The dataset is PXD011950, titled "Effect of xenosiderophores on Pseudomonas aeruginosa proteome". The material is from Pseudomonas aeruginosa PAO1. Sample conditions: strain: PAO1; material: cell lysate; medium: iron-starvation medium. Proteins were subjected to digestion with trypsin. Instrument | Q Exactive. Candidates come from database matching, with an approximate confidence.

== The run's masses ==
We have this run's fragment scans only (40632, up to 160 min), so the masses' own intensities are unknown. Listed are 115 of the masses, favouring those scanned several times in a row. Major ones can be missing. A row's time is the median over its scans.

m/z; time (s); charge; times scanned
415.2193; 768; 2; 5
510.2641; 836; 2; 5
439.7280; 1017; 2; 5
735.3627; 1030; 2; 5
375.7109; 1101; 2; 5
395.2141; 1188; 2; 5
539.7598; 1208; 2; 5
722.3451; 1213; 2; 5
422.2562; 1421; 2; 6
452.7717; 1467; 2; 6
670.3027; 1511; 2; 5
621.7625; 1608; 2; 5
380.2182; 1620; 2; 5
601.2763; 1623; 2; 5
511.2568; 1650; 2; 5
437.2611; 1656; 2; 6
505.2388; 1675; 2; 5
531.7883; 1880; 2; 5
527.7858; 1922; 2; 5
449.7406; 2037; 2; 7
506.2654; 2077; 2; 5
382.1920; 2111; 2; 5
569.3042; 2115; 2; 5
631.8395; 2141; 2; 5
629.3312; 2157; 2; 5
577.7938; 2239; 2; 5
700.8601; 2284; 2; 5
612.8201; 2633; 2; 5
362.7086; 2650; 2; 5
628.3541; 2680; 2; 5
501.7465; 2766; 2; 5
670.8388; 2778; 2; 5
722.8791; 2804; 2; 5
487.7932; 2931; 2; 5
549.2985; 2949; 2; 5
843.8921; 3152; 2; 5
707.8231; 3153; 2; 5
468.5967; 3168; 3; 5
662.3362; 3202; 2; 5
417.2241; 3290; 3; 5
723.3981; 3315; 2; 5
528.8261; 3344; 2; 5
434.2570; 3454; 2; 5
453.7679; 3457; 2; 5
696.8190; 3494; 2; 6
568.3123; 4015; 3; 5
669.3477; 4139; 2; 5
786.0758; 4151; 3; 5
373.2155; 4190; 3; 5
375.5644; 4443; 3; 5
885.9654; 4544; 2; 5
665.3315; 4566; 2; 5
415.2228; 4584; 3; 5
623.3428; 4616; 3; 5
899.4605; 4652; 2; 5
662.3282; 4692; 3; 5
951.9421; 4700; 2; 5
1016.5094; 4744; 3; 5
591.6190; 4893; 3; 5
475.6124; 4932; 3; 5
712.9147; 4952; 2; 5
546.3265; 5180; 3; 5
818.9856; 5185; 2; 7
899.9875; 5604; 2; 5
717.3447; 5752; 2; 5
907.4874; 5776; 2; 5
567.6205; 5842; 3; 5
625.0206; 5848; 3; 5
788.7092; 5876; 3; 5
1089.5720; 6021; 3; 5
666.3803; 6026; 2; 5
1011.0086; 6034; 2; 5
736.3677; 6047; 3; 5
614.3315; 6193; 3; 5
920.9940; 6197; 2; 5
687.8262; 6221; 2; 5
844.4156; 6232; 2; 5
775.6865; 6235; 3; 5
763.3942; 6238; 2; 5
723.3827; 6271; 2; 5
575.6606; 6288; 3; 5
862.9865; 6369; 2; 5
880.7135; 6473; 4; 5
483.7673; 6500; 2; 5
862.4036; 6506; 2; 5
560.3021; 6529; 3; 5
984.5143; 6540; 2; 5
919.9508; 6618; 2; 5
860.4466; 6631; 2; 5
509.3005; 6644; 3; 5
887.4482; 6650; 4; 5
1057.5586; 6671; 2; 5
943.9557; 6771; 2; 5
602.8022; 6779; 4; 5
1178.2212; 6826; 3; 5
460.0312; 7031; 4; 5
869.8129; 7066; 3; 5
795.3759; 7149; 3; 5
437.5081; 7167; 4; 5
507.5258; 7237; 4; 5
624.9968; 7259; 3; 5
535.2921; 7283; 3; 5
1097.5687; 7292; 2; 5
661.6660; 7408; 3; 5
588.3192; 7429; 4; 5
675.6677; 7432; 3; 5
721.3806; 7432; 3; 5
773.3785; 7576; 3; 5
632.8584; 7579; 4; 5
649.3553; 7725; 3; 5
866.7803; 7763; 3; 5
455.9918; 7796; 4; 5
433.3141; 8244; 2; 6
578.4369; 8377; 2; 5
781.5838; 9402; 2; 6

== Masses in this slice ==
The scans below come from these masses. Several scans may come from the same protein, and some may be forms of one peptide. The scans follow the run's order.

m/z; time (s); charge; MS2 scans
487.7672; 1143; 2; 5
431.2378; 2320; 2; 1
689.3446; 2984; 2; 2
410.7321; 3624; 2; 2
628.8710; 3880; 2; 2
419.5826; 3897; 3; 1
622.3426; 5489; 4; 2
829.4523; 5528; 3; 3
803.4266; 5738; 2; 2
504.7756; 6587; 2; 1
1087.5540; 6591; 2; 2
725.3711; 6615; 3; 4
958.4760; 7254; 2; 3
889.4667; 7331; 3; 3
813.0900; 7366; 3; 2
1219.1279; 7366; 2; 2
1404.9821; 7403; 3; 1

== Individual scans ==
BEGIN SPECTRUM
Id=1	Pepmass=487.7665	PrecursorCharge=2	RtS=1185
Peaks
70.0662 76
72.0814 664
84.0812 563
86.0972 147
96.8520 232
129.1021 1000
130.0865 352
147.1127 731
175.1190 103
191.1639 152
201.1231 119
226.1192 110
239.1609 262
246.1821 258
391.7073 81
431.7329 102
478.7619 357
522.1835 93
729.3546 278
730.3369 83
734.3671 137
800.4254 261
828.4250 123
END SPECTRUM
ID: unknown

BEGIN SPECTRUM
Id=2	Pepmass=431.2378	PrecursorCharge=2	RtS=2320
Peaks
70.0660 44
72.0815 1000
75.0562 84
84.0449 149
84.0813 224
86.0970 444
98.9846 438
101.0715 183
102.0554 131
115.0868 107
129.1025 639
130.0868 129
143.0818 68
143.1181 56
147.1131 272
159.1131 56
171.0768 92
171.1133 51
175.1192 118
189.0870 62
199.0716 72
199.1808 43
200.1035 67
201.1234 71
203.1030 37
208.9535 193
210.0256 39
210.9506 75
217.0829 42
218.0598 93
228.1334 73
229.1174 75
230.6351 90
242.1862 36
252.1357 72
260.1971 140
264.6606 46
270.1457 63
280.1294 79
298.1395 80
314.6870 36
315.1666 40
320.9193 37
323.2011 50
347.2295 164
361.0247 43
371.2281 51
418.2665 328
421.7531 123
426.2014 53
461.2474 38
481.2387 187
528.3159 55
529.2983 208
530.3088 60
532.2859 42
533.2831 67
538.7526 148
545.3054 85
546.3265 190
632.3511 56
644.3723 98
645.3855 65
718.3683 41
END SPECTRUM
ID: ESVQASLK (99%)
Protein: UDP-2-acetamido-2-deoxy-3-oxo-D-glucuronate aminotransferase (wbpE, Q9HZ76)
Assignments: 72.0815: imm(V), 129.1025: y1-H2O, 86.0970: imm(L/I), 418.2665: y4, 147.1131: y1, 84.0813: imm(K-NH3), 529.2983: y5-NH3, 546.3265: y5, 101.0715: imm(Q), 347.2295: y3, 84.0449: imm(E-H2O), 260.1971: y2, 102.0554: a1, 130.0868: y1-NH3, 298.1395: b3-H2O, 228.1334: VQ internal, 199.0716: b2-H2O, 201.1234: y4-NH3++, 200.1035: QA internal, 189.0870: a2, 528.3159: y5-H2O, 426.2014: b4-H2O, 323.2011: y6++, 264.6606: y5-H2O++, 217.0829: b2, 315.1666: SVQ internal, 242.1862: y2-H2O, 314.6870: y6-NH3++

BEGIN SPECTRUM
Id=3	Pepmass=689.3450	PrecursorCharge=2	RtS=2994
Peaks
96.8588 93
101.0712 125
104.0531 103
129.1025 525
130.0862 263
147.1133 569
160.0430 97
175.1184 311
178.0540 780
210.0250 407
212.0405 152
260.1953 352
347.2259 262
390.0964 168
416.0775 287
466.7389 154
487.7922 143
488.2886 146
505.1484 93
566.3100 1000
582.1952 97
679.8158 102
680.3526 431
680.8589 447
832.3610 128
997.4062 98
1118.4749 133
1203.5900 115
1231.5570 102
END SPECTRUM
Against scan 2, the neutral mass is about 516.21 Da heavier. The peaks in common include scan 2's y1, y2 and y3.
ID: MDNRESVQASLK (85%)
Protein: UDP-2-acetamido-2-deoxy-3-oxo-D-glucuronate aminotransferase (wbpE, Q9HZ76)
Assignments: 566.3100: y10++, 147.1133: y1, 129.1025: y1-H2O, 260.1953: y2, 130.0862: y1-NH3, 347.2259: y3, 1118.4749: b10, 832.3610: b7, 101.0712: imm(Q), 104.0531: imm(M), 1231.5570: b11

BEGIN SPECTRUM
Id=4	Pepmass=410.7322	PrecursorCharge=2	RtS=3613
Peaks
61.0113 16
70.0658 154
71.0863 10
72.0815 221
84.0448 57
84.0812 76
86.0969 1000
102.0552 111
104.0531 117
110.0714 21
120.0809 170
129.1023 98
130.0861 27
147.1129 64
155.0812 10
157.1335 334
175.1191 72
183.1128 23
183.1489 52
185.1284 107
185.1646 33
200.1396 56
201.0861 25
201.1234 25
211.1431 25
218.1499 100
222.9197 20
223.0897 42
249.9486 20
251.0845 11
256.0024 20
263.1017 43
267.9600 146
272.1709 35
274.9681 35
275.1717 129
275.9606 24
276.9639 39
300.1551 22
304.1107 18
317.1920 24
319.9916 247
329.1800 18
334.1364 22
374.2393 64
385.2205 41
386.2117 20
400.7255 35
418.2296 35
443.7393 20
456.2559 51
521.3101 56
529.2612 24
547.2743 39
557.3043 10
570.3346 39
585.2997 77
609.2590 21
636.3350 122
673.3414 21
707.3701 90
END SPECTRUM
ID: LADFVGAK (99%)
Protein: UDP-2-acetamido-2-deoxy-3-oxo-D-glucuronate aminotransferase (wbpE, Q9HZ76)
Assignments: 86.0969: imm(L/I), 157.1335: a2, 72.0815: imm(V), 120.0809: imm(F), 275.1717: y3, 636.3350: y6, 185.1284: b2, 218.1499: y2, 129.1023: y1-H2O, 707.3701: y7, 585.2997: b6-H2O, 84.0812: imm(K-NH3), 147.1129: y1, 374.2393: y4, 521.3101: y5, 200.1396: y2-H2O, 263.1017: DF internal, 130.0861: y1-NH3, 201.1234: y2-NH3, 300.1551: b3

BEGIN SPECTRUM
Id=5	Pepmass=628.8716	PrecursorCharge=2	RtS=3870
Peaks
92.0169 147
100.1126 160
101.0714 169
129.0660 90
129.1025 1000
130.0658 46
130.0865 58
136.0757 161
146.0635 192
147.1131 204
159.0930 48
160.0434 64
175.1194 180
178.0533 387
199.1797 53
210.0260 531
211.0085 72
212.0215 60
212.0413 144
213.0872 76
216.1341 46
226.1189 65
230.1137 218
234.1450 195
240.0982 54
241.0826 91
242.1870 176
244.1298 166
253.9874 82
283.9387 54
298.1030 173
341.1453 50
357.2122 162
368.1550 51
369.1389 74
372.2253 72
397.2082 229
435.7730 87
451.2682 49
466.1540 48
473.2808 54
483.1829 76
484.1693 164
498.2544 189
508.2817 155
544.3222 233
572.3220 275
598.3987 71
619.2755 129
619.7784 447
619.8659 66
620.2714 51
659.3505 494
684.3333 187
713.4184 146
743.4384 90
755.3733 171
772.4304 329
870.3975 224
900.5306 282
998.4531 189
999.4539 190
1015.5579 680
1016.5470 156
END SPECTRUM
ID: IKDKIDAGIQR (99%)
Protein: UDP-2-acetamido-2-deoxy-3-oxo-D-glucuronate aminotransferase (wbpE, Q9HZ76)
Assignments: 1015.5579: y9, 659.3505: y6, 772.4304: y7, 900.5306: y8, 572.3220: y10++, 544.3222: y5, 175.1194: y1, 242.1870: b2, 101.0714: imm(Q), 357.2122: b3, 508.2817: y9++, 713.4184: b6, 372.2253: KDK internal, 598.3987: b5, 619.8659: prec-H2O++, 473.2808: y4
Likely also present: QEGADAWTYSK [z=2] - 147.1131: y1, 234.1450: y2, 397.2082: y3, 498.2544: y4, 684.3333: y5, 755.3733: y6, 870.3975: y7

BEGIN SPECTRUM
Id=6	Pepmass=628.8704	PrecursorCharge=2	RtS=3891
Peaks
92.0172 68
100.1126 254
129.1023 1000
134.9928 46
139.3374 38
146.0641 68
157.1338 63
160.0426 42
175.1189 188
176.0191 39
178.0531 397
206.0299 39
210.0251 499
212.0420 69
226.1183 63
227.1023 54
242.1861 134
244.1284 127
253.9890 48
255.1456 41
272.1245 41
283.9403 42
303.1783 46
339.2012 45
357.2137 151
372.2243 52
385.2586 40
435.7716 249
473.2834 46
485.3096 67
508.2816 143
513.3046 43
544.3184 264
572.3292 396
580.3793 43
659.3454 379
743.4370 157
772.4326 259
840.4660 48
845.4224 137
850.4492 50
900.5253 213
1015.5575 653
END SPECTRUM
Same precursor as scan 5 and at about the same time. The peaks in common include that scan's y4, y5, y6, y7, y8, y9, y9++ and y10++.
ID: IKDKIDAGIQR (99%)
Protein: UDP-2-acetamido-2-deoxy-3-oxo-D-glucuronate aminotransferase (wbpE, Q9HZ76)
Assignments: 1015.5575: y9, 572.3292: y10++, 659.3454: y6, 544.3184: y5, 772.4326: y7, 900.5253: y8, 175.1189: y1, 357.2137: b3, 508.2816: y9++, 242.1861: b2, 244.1284: KD internal, 485.3096: b4, 372.2243: KDK internal, 473.2834: y4, 303.1783: y2, 339.2012: b3-H2O, 580.3793: b5-H2O

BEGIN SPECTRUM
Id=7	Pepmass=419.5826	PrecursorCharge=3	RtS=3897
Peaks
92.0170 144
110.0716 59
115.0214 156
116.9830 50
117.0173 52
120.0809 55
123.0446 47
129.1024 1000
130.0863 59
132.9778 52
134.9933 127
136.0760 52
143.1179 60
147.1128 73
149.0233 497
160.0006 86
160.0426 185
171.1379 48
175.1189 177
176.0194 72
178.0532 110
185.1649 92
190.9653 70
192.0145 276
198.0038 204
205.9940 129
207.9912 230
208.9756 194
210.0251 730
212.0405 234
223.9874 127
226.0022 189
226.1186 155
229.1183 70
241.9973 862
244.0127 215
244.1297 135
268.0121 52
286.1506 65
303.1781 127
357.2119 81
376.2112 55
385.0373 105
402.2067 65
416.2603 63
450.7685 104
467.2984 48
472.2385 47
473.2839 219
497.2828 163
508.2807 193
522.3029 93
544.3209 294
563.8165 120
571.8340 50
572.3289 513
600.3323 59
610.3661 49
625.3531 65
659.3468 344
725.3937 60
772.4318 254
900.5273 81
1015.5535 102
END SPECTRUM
The same neutral mass as scan 6, at another charge and at about the same time. Shared peaks include that scan's y4, y5, y6, y7, y8, y9, y9++ and y10++.
ID: IKDKIDAGIQR (99%)
Protein: UDP-2-acetamido-2-deoxy-3-oxo-D-glucuronate aminotransferase (wbpE, Q9HZ76)
Assignments: 572.3289: y10++, 659.3468: y6, 544.3209: y5, 772.4318: y7, 473.2839: y4, 508.2807: y9++, 175.1189: y1, 303.1781: y2, 563.8165: y10-NH3++, 450.7685: y8++, 1015.5535: y9, 900.5273: y8, 357.2119: b3, 286.1506: y2-NH3, 416.2603: y3, 467.2984: b4-H2O, 472.2385: DKID internal

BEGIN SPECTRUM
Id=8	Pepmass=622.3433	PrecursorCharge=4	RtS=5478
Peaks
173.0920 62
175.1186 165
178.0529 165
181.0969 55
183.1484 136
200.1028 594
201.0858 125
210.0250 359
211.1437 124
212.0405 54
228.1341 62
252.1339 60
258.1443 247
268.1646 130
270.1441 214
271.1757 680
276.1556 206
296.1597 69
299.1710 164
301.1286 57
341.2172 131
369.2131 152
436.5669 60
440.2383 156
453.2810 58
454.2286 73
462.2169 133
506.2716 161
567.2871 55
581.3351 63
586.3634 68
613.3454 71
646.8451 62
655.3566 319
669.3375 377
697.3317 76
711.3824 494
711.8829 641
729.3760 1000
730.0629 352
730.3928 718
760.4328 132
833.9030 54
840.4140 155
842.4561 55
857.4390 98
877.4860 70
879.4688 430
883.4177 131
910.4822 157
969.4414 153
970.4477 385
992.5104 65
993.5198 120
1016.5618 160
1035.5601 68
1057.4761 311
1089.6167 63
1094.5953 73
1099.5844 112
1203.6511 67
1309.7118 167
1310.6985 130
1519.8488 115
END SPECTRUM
ID: AAGVPTAVHYPIPLNKQPAVADEK (90%)
Protein: UDP-2-acetamido-2-deoxy-3-oxo-D-glucuronate aminotransferase (wbpE, Q9HZ76)
Assignments: 729.3760: y7, 730.3928: y20+++ isotope, 271.1757: a4, 200.1028: b3, 669.3375: PTAVHY internal, 730.0629: y20+++, 655.3566: y12++, 258.1443: y2-H2O, 270.1441: PTA internal, 276.1556: y2, 1309.7118: y12, 299.1710: b4, 506.2716: PTAVH internal, 910.4822: y16++, 840.4140: y8-NH3, 369.2131: VPTA internal, 462.2169: y4, 760.4328: y14++, 268.1646: PAV internal, 1519.8488: y14, 1099.5844: y10, 857.4390: y8, 1094.5953: y20++, 454.2286: PAVAD internal, 646.8451: y12-NH3++, 228.1341: AGV internal, 252.1339: PTA-H2O internal, 453.2810: PLNK internal

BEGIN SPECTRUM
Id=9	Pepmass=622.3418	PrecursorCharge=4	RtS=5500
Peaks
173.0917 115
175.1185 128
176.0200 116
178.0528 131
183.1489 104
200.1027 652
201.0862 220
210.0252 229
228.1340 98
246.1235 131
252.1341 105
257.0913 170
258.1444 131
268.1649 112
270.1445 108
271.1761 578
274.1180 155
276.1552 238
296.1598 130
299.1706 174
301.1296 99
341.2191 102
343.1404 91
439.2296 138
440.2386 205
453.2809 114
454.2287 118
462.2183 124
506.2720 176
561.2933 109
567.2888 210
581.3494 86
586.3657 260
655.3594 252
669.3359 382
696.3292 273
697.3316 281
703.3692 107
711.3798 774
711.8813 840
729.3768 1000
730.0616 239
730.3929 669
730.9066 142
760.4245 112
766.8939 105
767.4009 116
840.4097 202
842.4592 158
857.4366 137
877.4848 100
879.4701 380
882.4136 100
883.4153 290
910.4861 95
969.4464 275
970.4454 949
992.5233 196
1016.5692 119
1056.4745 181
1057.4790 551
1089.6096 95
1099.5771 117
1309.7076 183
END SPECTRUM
Same precursor as scan 8 and at about the same time. The peaks in common include scan 8's y7, y8, y10, y12, y12++, y14++, y16++ and y20+++.
ID: AAGVPTAVHYPIPLNKQPAVADEK (90%)
Protein: UDP-2-acetamido-2-deoxy-3-oxo-D-glucuronate aminotransferase (wbpE, Q9HZ76)
Assignments: 729.3768: y7, 200.1027: b3, 271.1761: a4, 669.3359: PTAVHY internal, 655.3594: y12++, 730.0616: y20+++, 276.1552: y2, 840.4097: y8-NH3, 1309.7076: y12, 506.2720: PTAVH internal, 299.1706: b4, 857.4366: y8, 258.1444: y2-H2O, 462.2183: y4, 454.2287: PAVAD internal, 1099.5771: y10, 453.2809: PLNK internal, 760.4245: y14++, 268.1649: PAV internal, 270.1445: PTA internal, 252.1341: PTA-H2O internal, 228.1340: AGV internal, 910.4861: y16++

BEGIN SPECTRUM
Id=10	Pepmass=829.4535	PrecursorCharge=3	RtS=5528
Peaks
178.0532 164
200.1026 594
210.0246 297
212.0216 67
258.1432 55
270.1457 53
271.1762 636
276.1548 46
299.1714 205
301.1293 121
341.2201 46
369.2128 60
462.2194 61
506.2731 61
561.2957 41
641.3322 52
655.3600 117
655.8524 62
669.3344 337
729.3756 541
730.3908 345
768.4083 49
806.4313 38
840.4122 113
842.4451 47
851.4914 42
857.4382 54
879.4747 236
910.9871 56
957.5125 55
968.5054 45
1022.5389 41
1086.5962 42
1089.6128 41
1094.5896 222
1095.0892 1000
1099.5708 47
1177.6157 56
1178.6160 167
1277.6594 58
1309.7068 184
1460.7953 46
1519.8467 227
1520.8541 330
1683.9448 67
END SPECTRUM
The same neutral mass as scan 9, in a different charge state and at about the same time. The peaks in common include scan 9's b4, y2, y4, y7, y8, y10, y12 and y12++.
ID: AAGVPTAVHYPIPLNKQPAVADEK (90%)
Protein: UDP-2-acetamido-2-deoxy-3-oxo-D-glucuronate aminotransferase (wbpE, Q9HZ76)
Assignments: 271.1762: a4, 200.1026: b3, 729.3756: y7, 669.3344: PTAVHY internal, 1520.8541: y14 isotope, 1519.8467: y14, 1094.5896: y20++, 299.1714: b4, 1309.7068: y12, 655.3600: y12++, 840.4122: y8-NH3, 506.2731: PTAVH internal, 462.2194: y4, 369.2128: VPTA internal, 258.1432: y2-H2O, 857.4382: y8, 270.1457: PTA internal, 1099.5708: y10, 276.1548: y2, 968.5054: y9-NH3

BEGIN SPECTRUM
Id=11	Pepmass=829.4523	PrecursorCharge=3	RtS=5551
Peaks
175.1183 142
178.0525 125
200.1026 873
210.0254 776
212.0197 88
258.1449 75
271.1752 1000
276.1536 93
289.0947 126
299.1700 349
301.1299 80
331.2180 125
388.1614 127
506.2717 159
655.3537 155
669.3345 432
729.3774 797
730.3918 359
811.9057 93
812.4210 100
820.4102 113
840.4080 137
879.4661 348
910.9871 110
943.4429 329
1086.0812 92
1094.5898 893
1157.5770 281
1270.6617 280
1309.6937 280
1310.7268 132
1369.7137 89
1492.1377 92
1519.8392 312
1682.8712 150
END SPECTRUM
Same neutral mass as scan 9, in a different charge state. Shared peaks include scan 9's b3, b4, y2, y7, y12 and y12++.
ID: AAGVPTAVHYPIPLNKQPAVADEK (90%)
Protein: UDP-2-acetamido-2-deoxy-3-oxo-D-glucuronate aminotransferase (wbpE, Q9HZ76)
Assignments: 271.1752: a4, 1094.5898: y20++, 200.1026: b3, 729.3774: y7, 669.3345: PTAVHY internal, 299.1700: b4, 1519.8392: y14, 1309.6937: y12, 506.2717: PTAVH internal, 655.3537: y12++, 1682.8712: y15, 840.4080: y8-NH3, 276.1536: y2, 1086.0812: y20-NH3++, 301.1299: HY internal, 258.1449: y2-H2O
Likely also present: C(cam)QVITLGEEVAGPER [z=2] - 175.1183: y1, 289.0947: b2, 388.1614: b3, 943.4429: y9, 1157.5770: y11, 1270.6617: y12

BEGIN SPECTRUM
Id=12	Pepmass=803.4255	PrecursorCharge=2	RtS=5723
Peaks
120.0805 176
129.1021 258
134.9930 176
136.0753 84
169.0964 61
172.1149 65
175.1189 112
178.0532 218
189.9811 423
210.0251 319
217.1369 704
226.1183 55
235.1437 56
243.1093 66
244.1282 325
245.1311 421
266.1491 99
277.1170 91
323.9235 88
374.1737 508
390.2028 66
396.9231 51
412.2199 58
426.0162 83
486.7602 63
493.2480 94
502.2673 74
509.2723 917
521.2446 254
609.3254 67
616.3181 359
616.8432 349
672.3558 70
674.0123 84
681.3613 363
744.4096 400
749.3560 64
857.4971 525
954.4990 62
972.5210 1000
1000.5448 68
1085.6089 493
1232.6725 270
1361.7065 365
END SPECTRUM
ID: MIEFIDLKNQQAR (99%)
Protein: UDP-2-acetamido-2-deoxy-3-oxo-D-glucuronate aminotransferase (wbpE, Q9HZ76)
Assignments: 972.5210: y8, 217.1369: a2, 857.4971: y7, 374.1737: b3, 1085.6089: y9, 245.1311: b2, 744.4096: y6, 1361.7065: y11, 681.3613: y11++, 616.3181: y5, 616.8432: y10++, 1232.6725: y10, 521.2446: b4, 120.0805: imm(F), 175.1189: y1, 493.2480: a4, 277.1170: EF internal, 502.2673: y4, 672.3558: y11-H2O++, 243.1093: NQ internal, 390.2028: IEF internal, 749.3560: b6, 486.7602: y8++, 954.4990: y8-H2O

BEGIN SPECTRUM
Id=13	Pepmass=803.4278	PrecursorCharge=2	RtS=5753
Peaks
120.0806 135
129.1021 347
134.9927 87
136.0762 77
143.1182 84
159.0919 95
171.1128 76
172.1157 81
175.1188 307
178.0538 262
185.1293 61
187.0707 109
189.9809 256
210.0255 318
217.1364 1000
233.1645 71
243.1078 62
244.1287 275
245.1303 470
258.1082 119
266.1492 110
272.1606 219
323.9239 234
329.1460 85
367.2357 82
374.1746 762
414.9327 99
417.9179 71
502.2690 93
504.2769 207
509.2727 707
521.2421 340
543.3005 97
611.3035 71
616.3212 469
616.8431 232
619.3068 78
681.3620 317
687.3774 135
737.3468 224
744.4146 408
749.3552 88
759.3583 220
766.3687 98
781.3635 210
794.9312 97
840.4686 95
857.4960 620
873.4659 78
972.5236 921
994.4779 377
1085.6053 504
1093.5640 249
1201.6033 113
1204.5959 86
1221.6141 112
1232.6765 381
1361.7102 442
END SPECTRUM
Same precursor as scan 12. Shared peaks include scan 12's y6, y7, y8, y9, y10, y10++, y11 and y11++.
ID: MIEFIDLKNQQAR (99%)
Protein: UDP-2-acetamido-2-deoxy-3-oxo-D-glucuronate aminotransferase (wbpE, Q9HZ76)
Assignments: 217.1364: a2, 972.5236: y8, 374.1746: b3, 857.4960: y7, 1085.6053: y9, 245.1303: b2, 616.3212: y5, 1361.7102: y11, 744.4146: y6, 1232.6765: y10, 521.2421: b4, 681.3620: y11++, 175.1188: y1, 616.8431: y10++, 120.0806: imm(F), 543.3005: y9++, 840.4686: y7-NH3, 502.2690: y4, 749.3552: b6, 243.1078: NQ internal

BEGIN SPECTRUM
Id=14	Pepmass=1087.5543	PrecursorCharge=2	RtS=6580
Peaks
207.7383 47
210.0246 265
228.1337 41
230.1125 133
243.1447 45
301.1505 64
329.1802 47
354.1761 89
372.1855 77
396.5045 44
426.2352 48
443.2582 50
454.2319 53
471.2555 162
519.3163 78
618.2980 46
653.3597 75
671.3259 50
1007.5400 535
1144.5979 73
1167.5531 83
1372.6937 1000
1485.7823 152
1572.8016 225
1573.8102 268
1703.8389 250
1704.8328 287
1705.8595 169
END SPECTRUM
ID: AATQVMSLPMHPYLDTASIK (90%)
Protein: UDP-2-acetamido-2-deoxy-3-oxo-D-glucuronate aminotransferase (wbpE, Q9HZ76)
Assignments: 1372.6937: y12, 1007.5400: y9, 1704.8328: y15 isotope, 1573.8102: y14 isotope, 1703.8389: y15, 1572.8016: y14, 471.2555: b5, 1485.7823: y13, 230.1125: TQ internal, 354.1761: b4-H2O, 1167.5531: b11, 519.3163: y5, 372.1855: b4, 1144.5979: y10, 301.1505: ATQ internal, 454.2319: b5-NH3, 443.2582: a5, 671.3259: b7-H2O, 329.1802: TQV internal, 228.1337: QV internal

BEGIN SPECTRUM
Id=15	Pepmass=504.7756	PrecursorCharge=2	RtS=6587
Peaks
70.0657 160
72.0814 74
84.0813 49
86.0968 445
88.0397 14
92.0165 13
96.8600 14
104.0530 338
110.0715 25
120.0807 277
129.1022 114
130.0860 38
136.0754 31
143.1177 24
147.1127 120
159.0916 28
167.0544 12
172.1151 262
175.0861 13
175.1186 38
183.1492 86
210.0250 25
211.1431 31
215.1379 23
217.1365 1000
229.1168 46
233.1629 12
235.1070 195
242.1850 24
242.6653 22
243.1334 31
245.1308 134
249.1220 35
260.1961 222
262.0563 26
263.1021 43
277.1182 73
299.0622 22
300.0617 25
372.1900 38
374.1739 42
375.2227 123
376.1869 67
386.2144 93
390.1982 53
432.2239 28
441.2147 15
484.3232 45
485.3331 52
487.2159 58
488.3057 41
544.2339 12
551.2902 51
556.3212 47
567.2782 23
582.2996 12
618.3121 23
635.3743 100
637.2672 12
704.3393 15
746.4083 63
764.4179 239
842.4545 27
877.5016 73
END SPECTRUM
Against scan 12, this peptide measures about 597.30 Da lighter. The peaks in common include that scan's b2 and b3. Moved by the same mass: scan 12's y6 to 147.1127 (y1 here), y7 to 260.1961 (y2 here), y8 to 375.2227 (y3 here), y9 to 488.3057 (y4 here), y10 to 635.3743 (y5 here).
ID: MIEFIDLK (99%)
Protein: UDP-2-acetamido-2-deoxy-3-oxo-D-glucuronate aminotransferase (wbpE, Q9HZ76)
Assignments: 217.1365: a2, 86.0968: imm(L/I), 104.0530: imm(M), 120.0807: imm(F), 764.4179: y6, 260.1961: y2, 245.1308: b2, 375.2227: y3, 147.1127: y1, 129.1022: y1-H2O, 635.3743: y5, 877.5016: y7, 277.1182: EF internal, 376.1869: FID internal, 746.4083: y6-H2O, 390.1982: IEF internal, 84.0813: imm(K-NH3), 229.1168: ID internal, 374.1739: b3, 488.3057: y4, 372.1900: IEF-H2O internal, 130.0860: y1-NH3, 249.1220: EF-CO internal, 243.1334: IE internal, 242.1850: y2-H2O, 215.1379: IE-CO internal, 88.0397: imm(D)

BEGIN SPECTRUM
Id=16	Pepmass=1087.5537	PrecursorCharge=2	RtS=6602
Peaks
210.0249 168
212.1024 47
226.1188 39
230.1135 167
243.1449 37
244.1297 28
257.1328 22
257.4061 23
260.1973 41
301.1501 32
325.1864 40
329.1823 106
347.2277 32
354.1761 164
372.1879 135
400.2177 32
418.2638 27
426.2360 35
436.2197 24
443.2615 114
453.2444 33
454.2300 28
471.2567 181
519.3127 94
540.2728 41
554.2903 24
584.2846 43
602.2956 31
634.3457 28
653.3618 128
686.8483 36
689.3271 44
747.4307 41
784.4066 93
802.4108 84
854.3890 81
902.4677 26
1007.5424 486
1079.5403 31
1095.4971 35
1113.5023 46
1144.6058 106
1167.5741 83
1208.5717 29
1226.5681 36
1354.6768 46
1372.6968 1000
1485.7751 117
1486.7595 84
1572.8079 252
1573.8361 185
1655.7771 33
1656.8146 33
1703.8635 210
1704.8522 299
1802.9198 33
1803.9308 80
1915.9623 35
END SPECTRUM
Same precursor as scan 14 and at about the same time. Recurring here: scan 14's b11, y5, y9, y10, y12, y13, y14 and y15.
ID: AATQVMSLPMHPYLDTASIK (99%)
Protein: UDP-2-acetamido-2-deoxy-3-oxo-D-glucuronate aminotransferase (wbpE, Q9HZ76)
Assignments: 1372.6968: y12, 1007.5424: y9, 1572.8079: y14, 1703.8635: y15, 471.2567: b5, 230.1135: TQ internal, 354.1761: b4-H2O, 372.1879: b4, 1485.7751: y13, 443.2615: a5, 1144.6058: y10, 329.1823: TQV internal, 519.3127: y5, 784.4066: b8-H2O, 802.4108: b8, 1167.5741: b11, 212.1024: TQ-H2O internal, 1354.6768: y12-H2O, 689.3271: b7, 584.2846: b11++, 260.1973: y2, 747.4307: y7, 226.1188: b3-H2O, 686.8483: y12++, 1802.9198: y16, 1655.7771: b15, 453.2444: b5-H2O, 347.2277: y3, 400.2177: ATQV internal, 301.1501: ATQ internal, 602.2956: b6, 244.1297: b3, 634.3457: y6, 454.2300: b5-NH3, 418.2638: y4

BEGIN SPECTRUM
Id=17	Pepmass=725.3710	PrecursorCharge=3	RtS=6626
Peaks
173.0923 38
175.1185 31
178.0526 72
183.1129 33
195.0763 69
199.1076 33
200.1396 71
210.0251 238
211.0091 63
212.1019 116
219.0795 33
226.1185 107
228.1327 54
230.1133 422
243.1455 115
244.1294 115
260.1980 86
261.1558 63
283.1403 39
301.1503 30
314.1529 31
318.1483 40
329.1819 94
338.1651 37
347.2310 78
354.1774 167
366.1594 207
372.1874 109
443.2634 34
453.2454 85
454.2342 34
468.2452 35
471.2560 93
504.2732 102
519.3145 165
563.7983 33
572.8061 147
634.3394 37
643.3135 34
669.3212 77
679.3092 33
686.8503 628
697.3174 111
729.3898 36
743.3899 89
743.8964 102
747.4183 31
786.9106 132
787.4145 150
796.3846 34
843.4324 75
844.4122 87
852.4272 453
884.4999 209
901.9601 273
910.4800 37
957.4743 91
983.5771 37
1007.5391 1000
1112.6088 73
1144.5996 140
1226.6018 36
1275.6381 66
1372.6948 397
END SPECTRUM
Same neutral mass as scan 16, at another charge and at about the same time. The peaks in common include scan 16's y3, y5, y6, y7, y9, y10, y12 and y12++.
ID: AATQVMSLPMHPYLDTASIK (99%)
Protein: UDP-2-acetamido-2-deoxy-3-oxo-D-glucuronate aminotransferase (wbpE, Q9HZ76)
Assignments: 1007.5391: y9, 686.8503: y12++, 852.4272: y15++, 230.1133: TQ internal, 1372.6948: y12, 901.9601: y16++, 366.1594: PMH internal, 354.1774: b4-H2O, 519.3145: y5, 787.4145: y14++ isotope, 572.8061: y10++, 1144.5996: y10, 786.9106: y14++, 212.1019: TQ-H2O internal, 244.1294: b3, 372.1874: b4, 226.1185: b3-H2O, 504.2732: y9++, 743.8964: y13++ isotope, 329.1819: TQV internal, 471.2560: b5, 957.4743: y17-NH3++, 743.3899: y13++, 260.1980: y2, 453.2454: b5-H2O, 347.2310: y3, 843.4324: y15-H2O++, 200.1396: QV-CO internal, 1275.6381: y11, 228.1327: QV internal, 318.1483: VMS internal, 283.1403: ATQ-H2O internal, 173.0923: AT internal, 634.3394: y6, 910.4800: y8, 443.2634: a5, 454.2342: b5-NH3, 563.7983: y10-H2O++, 219.0795: MS internal, 747.4183: y7, 301.1503: ATQ internal

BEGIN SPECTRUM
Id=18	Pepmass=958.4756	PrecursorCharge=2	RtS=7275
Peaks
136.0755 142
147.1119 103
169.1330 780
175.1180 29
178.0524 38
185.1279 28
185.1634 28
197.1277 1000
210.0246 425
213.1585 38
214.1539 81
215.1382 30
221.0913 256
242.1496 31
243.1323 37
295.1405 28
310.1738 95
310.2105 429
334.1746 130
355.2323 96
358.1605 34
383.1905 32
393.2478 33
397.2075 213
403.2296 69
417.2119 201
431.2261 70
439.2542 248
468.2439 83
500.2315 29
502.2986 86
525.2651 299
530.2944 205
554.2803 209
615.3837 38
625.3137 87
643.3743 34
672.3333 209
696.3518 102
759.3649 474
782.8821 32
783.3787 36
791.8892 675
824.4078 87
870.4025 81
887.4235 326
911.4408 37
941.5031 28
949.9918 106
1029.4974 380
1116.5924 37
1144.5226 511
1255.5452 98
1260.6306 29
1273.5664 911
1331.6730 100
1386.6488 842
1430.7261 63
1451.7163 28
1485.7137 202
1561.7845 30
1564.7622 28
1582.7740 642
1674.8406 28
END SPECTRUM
ID: YGIPVIEDAAQSFGASYK (99%)
Protein: UDP-2-acetamido-2-deoxy-3-oxo-D-glucuronate aminotransferase (wbpE, Q9HZ76)
Assignments: 197.1277: PV internal, 1273.5664: y12, 1386.6488: y13, 169.1330: PV-CO internal, 791.8892: y15++, 1582.7740: y15, 1144.5226: y11, 759.3649: y7, 310.2105: IPV internal, 1029.4974: y10, 887.4235: y8, 525.2651: y5, 221.0913: b2, 439.2542: PVIE internal, 397.2075: y3, 554.2803: PVIED internal, 672.3333: y6, 530.2944: b5, 1485.7137: y14, 136.0755: imm(Y), 334.1746: b3, 147.1119: y1, 1255.5452: y12-H2O, 310.1738: y2, 625.3137: PVIEDA internal, 502.2986: a5, 468.2439: y4, 870.4025: y8-NH3, 431.2261: b4, 403.2296: a4, 615.3837: a6, 213.1585: VI internal, 243.1323: IE internal, 783.3787: y15-NH3++, 358.1605: IED internal, 643.3743: b6, 782.8821: y15-H2O++, 215.1382: IE-CO internal, 1564.7622: y15-H2O, 185.1634: VI-CO internal

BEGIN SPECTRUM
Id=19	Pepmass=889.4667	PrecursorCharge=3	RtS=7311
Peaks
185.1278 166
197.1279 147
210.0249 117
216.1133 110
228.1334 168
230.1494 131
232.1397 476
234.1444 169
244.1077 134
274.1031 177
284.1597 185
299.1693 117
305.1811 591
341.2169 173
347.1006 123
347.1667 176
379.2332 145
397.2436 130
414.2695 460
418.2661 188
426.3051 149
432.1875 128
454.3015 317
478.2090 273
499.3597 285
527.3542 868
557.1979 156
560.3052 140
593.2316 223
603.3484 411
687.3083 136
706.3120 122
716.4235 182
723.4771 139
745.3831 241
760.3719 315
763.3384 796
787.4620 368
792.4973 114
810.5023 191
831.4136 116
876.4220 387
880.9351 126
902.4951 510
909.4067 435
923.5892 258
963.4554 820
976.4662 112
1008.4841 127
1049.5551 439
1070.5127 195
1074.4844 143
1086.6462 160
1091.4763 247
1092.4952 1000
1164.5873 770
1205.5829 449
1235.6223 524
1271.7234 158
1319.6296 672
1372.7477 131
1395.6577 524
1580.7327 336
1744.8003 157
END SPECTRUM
ID: TKAIIPVSLYGQC(cam)ADFDAINAIASK (99%)
Protein: UDP-2-acetamido-2-deoxy-3-oxo-D-glucuronate aminotransferase (wbpE, Q9HZ76)
Assignments: 527.3542: b5, 963.4554: y18-H2O++, 1164.5873: y11, 305.1811: y3, 1235.6223: y12, 1395.6577: y13, 902.4951: y9, 414.2695: b4, 1049.5551: y10, 603.3484: y6, 787.4620: y8, 1580.7327: y15, 499.3597: a5, 923.5892: b9, 1070.5127: y20++, 810.5023: b8, 418.2661: y4, 284.1597: b3-NH3, 716.4235: y7, 234.1444: y2, 228.1334: IN internal, 185.1278: AI internal, 1086.6462: b10, 1271.7234: b12, 426.3051: KAII internal, 197.1279: PV internal, 560.3052: PVSLY internal, 723.4771: b7, 230.1494: b2, 397.2436: b4-NH3, 347.1006: C(cam)AD internal, 299.1693: AIN internal, 792.4973: b8-H2O

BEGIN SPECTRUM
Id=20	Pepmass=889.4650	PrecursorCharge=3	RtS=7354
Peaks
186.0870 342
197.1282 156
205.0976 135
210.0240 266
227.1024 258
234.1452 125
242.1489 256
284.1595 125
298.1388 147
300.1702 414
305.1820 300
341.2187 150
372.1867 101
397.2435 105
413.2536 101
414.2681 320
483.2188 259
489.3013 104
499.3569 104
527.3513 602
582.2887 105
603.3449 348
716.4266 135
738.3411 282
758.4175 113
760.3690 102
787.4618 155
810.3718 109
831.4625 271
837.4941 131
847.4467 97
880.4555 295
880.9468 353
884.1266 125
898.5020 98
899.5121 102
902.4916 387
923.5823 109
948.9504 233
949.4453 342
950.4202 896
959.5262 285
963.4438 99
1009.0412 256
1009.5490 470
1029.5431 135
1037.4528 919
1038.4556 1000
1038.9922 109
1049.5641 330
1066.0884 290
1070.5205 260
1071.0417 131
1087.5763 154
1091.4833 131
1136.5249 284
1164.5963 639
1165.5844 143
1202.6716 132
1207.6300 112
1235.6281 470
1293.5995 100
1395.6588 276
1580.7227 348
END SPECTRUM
Same precursor as scan 19. Recurring here: that scan's y8, y9, y10, y11, y12, y13, y15 and y20++.
ID: TKAIIPVSLYGQC(cam)ADFDAINAIASK (99%)
Protein: UDP-2-acetamido-2-deoxy-3-oxo-D-glucuronate aminotransferase (wbpE, Q9HZ76)
Assignments: 1164.5963: y11, 527.3513: b5, 1235.6281: y12, 902.4916: y9, 603.3449: y6, 1580.7227: y15, 1049.5641: y10, 414.2681: b4, 305.1820: y3, 1395.6588: y13, 1070.5205: y20++, 787.4618: y8, 716.4266: y7, 284.1595: b3-NH3, 234.1452: y2, 923.5823: b9, 397.2435: b4-NH3, 499.3569: a5, 489.3013: y5, 963.4438: y18-H2O++

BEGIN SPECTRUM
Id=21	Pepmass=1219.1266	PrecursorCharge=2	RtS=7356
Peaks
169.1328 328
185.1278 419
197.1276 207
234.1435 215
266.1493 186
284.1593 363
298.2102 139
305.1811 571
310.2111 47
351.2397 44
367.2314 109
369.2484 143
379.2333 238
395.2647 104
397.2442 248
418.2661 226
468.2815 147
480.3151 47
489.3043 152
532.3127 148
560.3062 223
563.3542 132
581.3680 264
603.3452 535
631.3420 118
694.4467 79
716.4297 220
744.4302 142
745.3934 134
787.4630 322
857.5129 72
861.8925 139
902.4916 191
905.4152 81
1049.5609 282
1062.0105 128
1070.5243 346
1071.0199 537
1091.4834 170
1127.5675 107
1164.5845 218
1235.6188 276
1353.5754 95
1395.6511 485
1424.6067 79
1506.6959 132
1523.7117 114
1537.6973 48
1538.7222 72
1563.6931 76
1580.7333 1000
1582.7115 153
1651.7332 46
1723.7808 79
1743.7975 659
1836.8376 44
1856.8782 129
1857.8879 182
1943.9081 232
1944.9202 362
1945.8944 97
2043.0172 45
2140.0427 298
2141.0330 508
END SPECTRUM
Relative to scan 20, the neutral mass is about 229.13 Da lighter. Recurring here: scan 20's y8, y9, y10, y11, y12, y13, y15 and y20++. Moved by the same mass: scan 20's b4 to 185.1278 (b2 here), b5 to 298.2102 (b3 here), b9 to 694.4467 (b7 here).
ID: AIIPVSLYGQC(cam)ADFDAINAIASK (99%)
Protein: UDP-2-acetamido-2-deoxy-3-oxo-D-glucuronate aminotransferase (wbpE, Q9HZ76)
Assignments: 1580.7333: y15, 1743.7975: y16, 305.1811: y3, 1071.0199: y20++ isotope, 603.3452: y6, 2141.0330: y20 isotope, 1395.6511: y13, 185.1278: b2, 284.1593: PVS internal, 1944.9202: y18 isotope, 1070.5243: y20++, 169.1328: PV-CO internal, 787.4630: y8, 2140.0427: y20, 1049.5609: y10, 1235.6188: y12, 581.3680: b6, 397.2442: IPVS internal, 1943.9081: y18, 418.2661: y4, 560.3062: PVSLY internal, 716.4297: y7, 1164.5845: y11, 234.1435: y2, 197.1276: PV internal, 902.4916: y9, 266.1493: PVS-H2O internal, 1857.8879: y17 isotope, 489.3043: y5, 298.2102: b3, 563.3542: b6-H2O, 1506.6959: y14-NH3, 1856.8782: y17, 1062.0105: y20-NH3++, 1523.7117: y14, 395.2647: b4, 694.4467: b7, 1563.6931: y15-NH3, 857.5129: b8, 310.2111: IPV internal

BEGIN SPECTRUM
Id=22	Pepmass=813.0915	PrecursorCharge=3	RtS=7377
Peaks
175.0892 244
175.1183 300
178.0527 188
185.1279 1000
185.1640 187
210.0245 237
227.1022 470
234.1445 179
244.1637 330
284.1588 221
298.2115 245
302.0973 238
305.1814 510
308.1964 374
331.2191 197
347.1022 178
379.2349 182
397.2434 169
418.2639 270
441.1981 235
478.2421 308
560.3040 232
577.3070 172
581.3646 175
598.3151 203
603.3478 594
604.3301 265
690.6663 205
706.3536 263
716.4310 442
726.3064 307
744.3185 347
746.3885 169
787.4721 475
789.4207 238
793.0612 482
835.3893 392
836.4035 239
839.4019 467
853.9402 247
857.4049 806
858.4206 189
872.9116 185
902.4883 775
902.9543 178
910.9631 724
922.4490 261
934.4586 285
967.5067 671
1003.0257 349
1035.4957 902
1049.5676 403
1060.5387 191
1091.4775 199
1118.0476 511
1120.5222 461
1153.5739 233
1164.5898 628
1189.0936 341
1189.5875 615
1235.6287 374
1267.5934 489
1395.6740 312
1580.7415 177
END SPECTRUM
Same neutral mass as scan 21, in a different charge state and at about the same time. The peaks in common include that scan's y7, y8, y9, y10, y11, y12, y13 and y15.
ID: AIIPVSLYGQC(cam)ADFDAINAIASK (90%)
Protein: UDP-2-acetamido-2-deoxy-3-oxo-D-glucuronate aminotransferase (wbpE, Q9HZ76)
Assignments: 185.1279: b2, 902.4883: y9, 1164.5898: y11, 603.3478: y6, 1118.0476: y21-H2O++, 305.1814: y3, 787.4721: y8, 716.4310: y7, 1049.5676: y10, 1235.6287: y12, 1395.6740: y13, 418.2639: y4, 298.2115: b3, 560.3040: PVSLY internal, 284.1588: PVS internal, 234.1445: y2, 347.1022: C(cam)AD internal, 1580.7415: y15, 581.3646: b6, 397.2434: IPVS internal

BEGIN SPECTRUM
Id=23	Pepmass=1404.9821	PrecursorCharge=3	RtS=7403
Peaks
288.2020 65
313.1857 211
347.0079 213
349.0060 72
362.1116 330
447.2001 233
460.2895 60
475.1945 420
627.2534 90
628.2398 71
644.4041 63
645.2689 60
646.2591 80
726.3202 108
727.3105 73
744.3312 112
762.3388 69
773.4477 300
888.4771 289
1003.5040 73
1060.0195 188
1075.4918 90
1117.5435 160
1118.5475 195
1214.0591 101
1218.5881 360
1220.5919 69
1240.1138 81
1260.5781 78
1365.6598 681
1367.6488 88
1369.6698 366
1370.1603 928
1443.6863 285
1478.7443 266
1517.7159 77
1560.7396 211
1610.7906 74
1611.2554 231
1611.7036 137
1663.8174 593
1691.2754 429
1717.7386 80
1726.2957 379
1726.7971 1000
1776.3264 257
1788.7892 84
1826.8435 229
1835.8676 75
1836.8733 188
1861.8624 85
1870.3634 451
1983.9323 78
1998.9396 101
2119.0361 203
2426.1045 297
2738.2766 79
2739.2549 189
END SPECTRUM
ID: SC(cam)NLSTVAC(cam)TSFFPSKPLGC(cam)YGDGGAIFTNDDELATAIR (99%)
Protein: UDP-2-acetamido-2-deoxy-3-oxo-D-glucuronate aminotransferase (wbpE, Q9HZ76)
Assignments: 1726.7971: y32++ isotope, 1370.1603: y26++ isotope, 1365.6598: y12, 1663.8174: y16, 475.1945: b4, 1726.2957: y32++, 1369.6698: y26++, 1218.5881: y11, 362.1116: b3, 773.4477: y7, 2426.1045: y23, 888.4771: y8, 1478.7443: y13, 447.2001: a4, 313.1857: PSK internal, 1118.5475: y10 isotope, 1117.5435: y10, 744.3312: b7-H2O, 1998.9396: y19, 2738.2766: y26, 1835.8676: y18, 1003.5040: y9, 762.3388: b7, 288.2020: y2, 644.4041: y6, 645.2689: b6-H2O, 460.2895: y4

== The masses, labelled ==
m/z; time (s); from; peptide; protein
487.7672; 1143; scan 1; not assigned; -
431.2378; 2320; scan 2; ESVQASLK; wbpE
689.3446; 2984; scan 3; MDNRESVQASLK; wbpE
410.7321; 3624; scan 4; LADFVGAK; wbpE
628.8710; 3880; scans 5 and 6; IKDKIDAGIQR; wbpE
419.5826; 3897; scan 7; IKDKIDAGIQR; wbpE
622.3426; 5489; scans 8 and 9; AAGVPTAVHYPIPLNKQPAVADEK; wbpE
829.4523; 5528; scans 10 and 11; AAGVPTAVHYPIPLNKQPAVADEK; wbpE
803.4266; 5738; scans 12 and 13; MIEFIDLKNQQAR; wbpE
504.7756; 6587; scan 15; MIEFIDLK; wbpE
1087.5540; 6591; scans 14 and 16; AATQVMSLPMHPYLDTASIK; wbpE
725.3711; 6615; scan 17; AATQVMSLPMHPYLDTASIK; wbpE
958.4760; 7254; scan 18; YGIPVIEDAAQSFGASYK; wbpE
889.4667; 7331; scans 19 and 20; TKAIIPVSLYGQC(cam)ADFDAINAIASK; wbpE
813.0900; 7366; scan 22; AIIPVSLYGQC(cam)ADFDAINAIASK; wbpE
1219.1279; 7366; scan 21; AIIPVSLYGQC(cam)ADFDAINAIASK; wbpE
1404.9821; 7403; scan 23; SC(cam)NLSTVAC(cam)TSFFPSKPLGC(cam)YGDGGAIFTNDDELATAIR; wbpE

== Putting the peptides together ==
- Scans 2, 3, 4, 5, 6, 7, 8, 9, 10, 11, 12, 13, 14, 15, 16, 17, 18, 19, 20, 21, 22 and 23: 12 peptides of UDP-2-acetamido-2-deoxy-3-oxo-D-glucuronate aminotransferase (wbpE, Q9HZ76). These scans cover residues 1-24, 44-51, 124-166, 170-208, 288-323 and 332-351 of its 359 residues.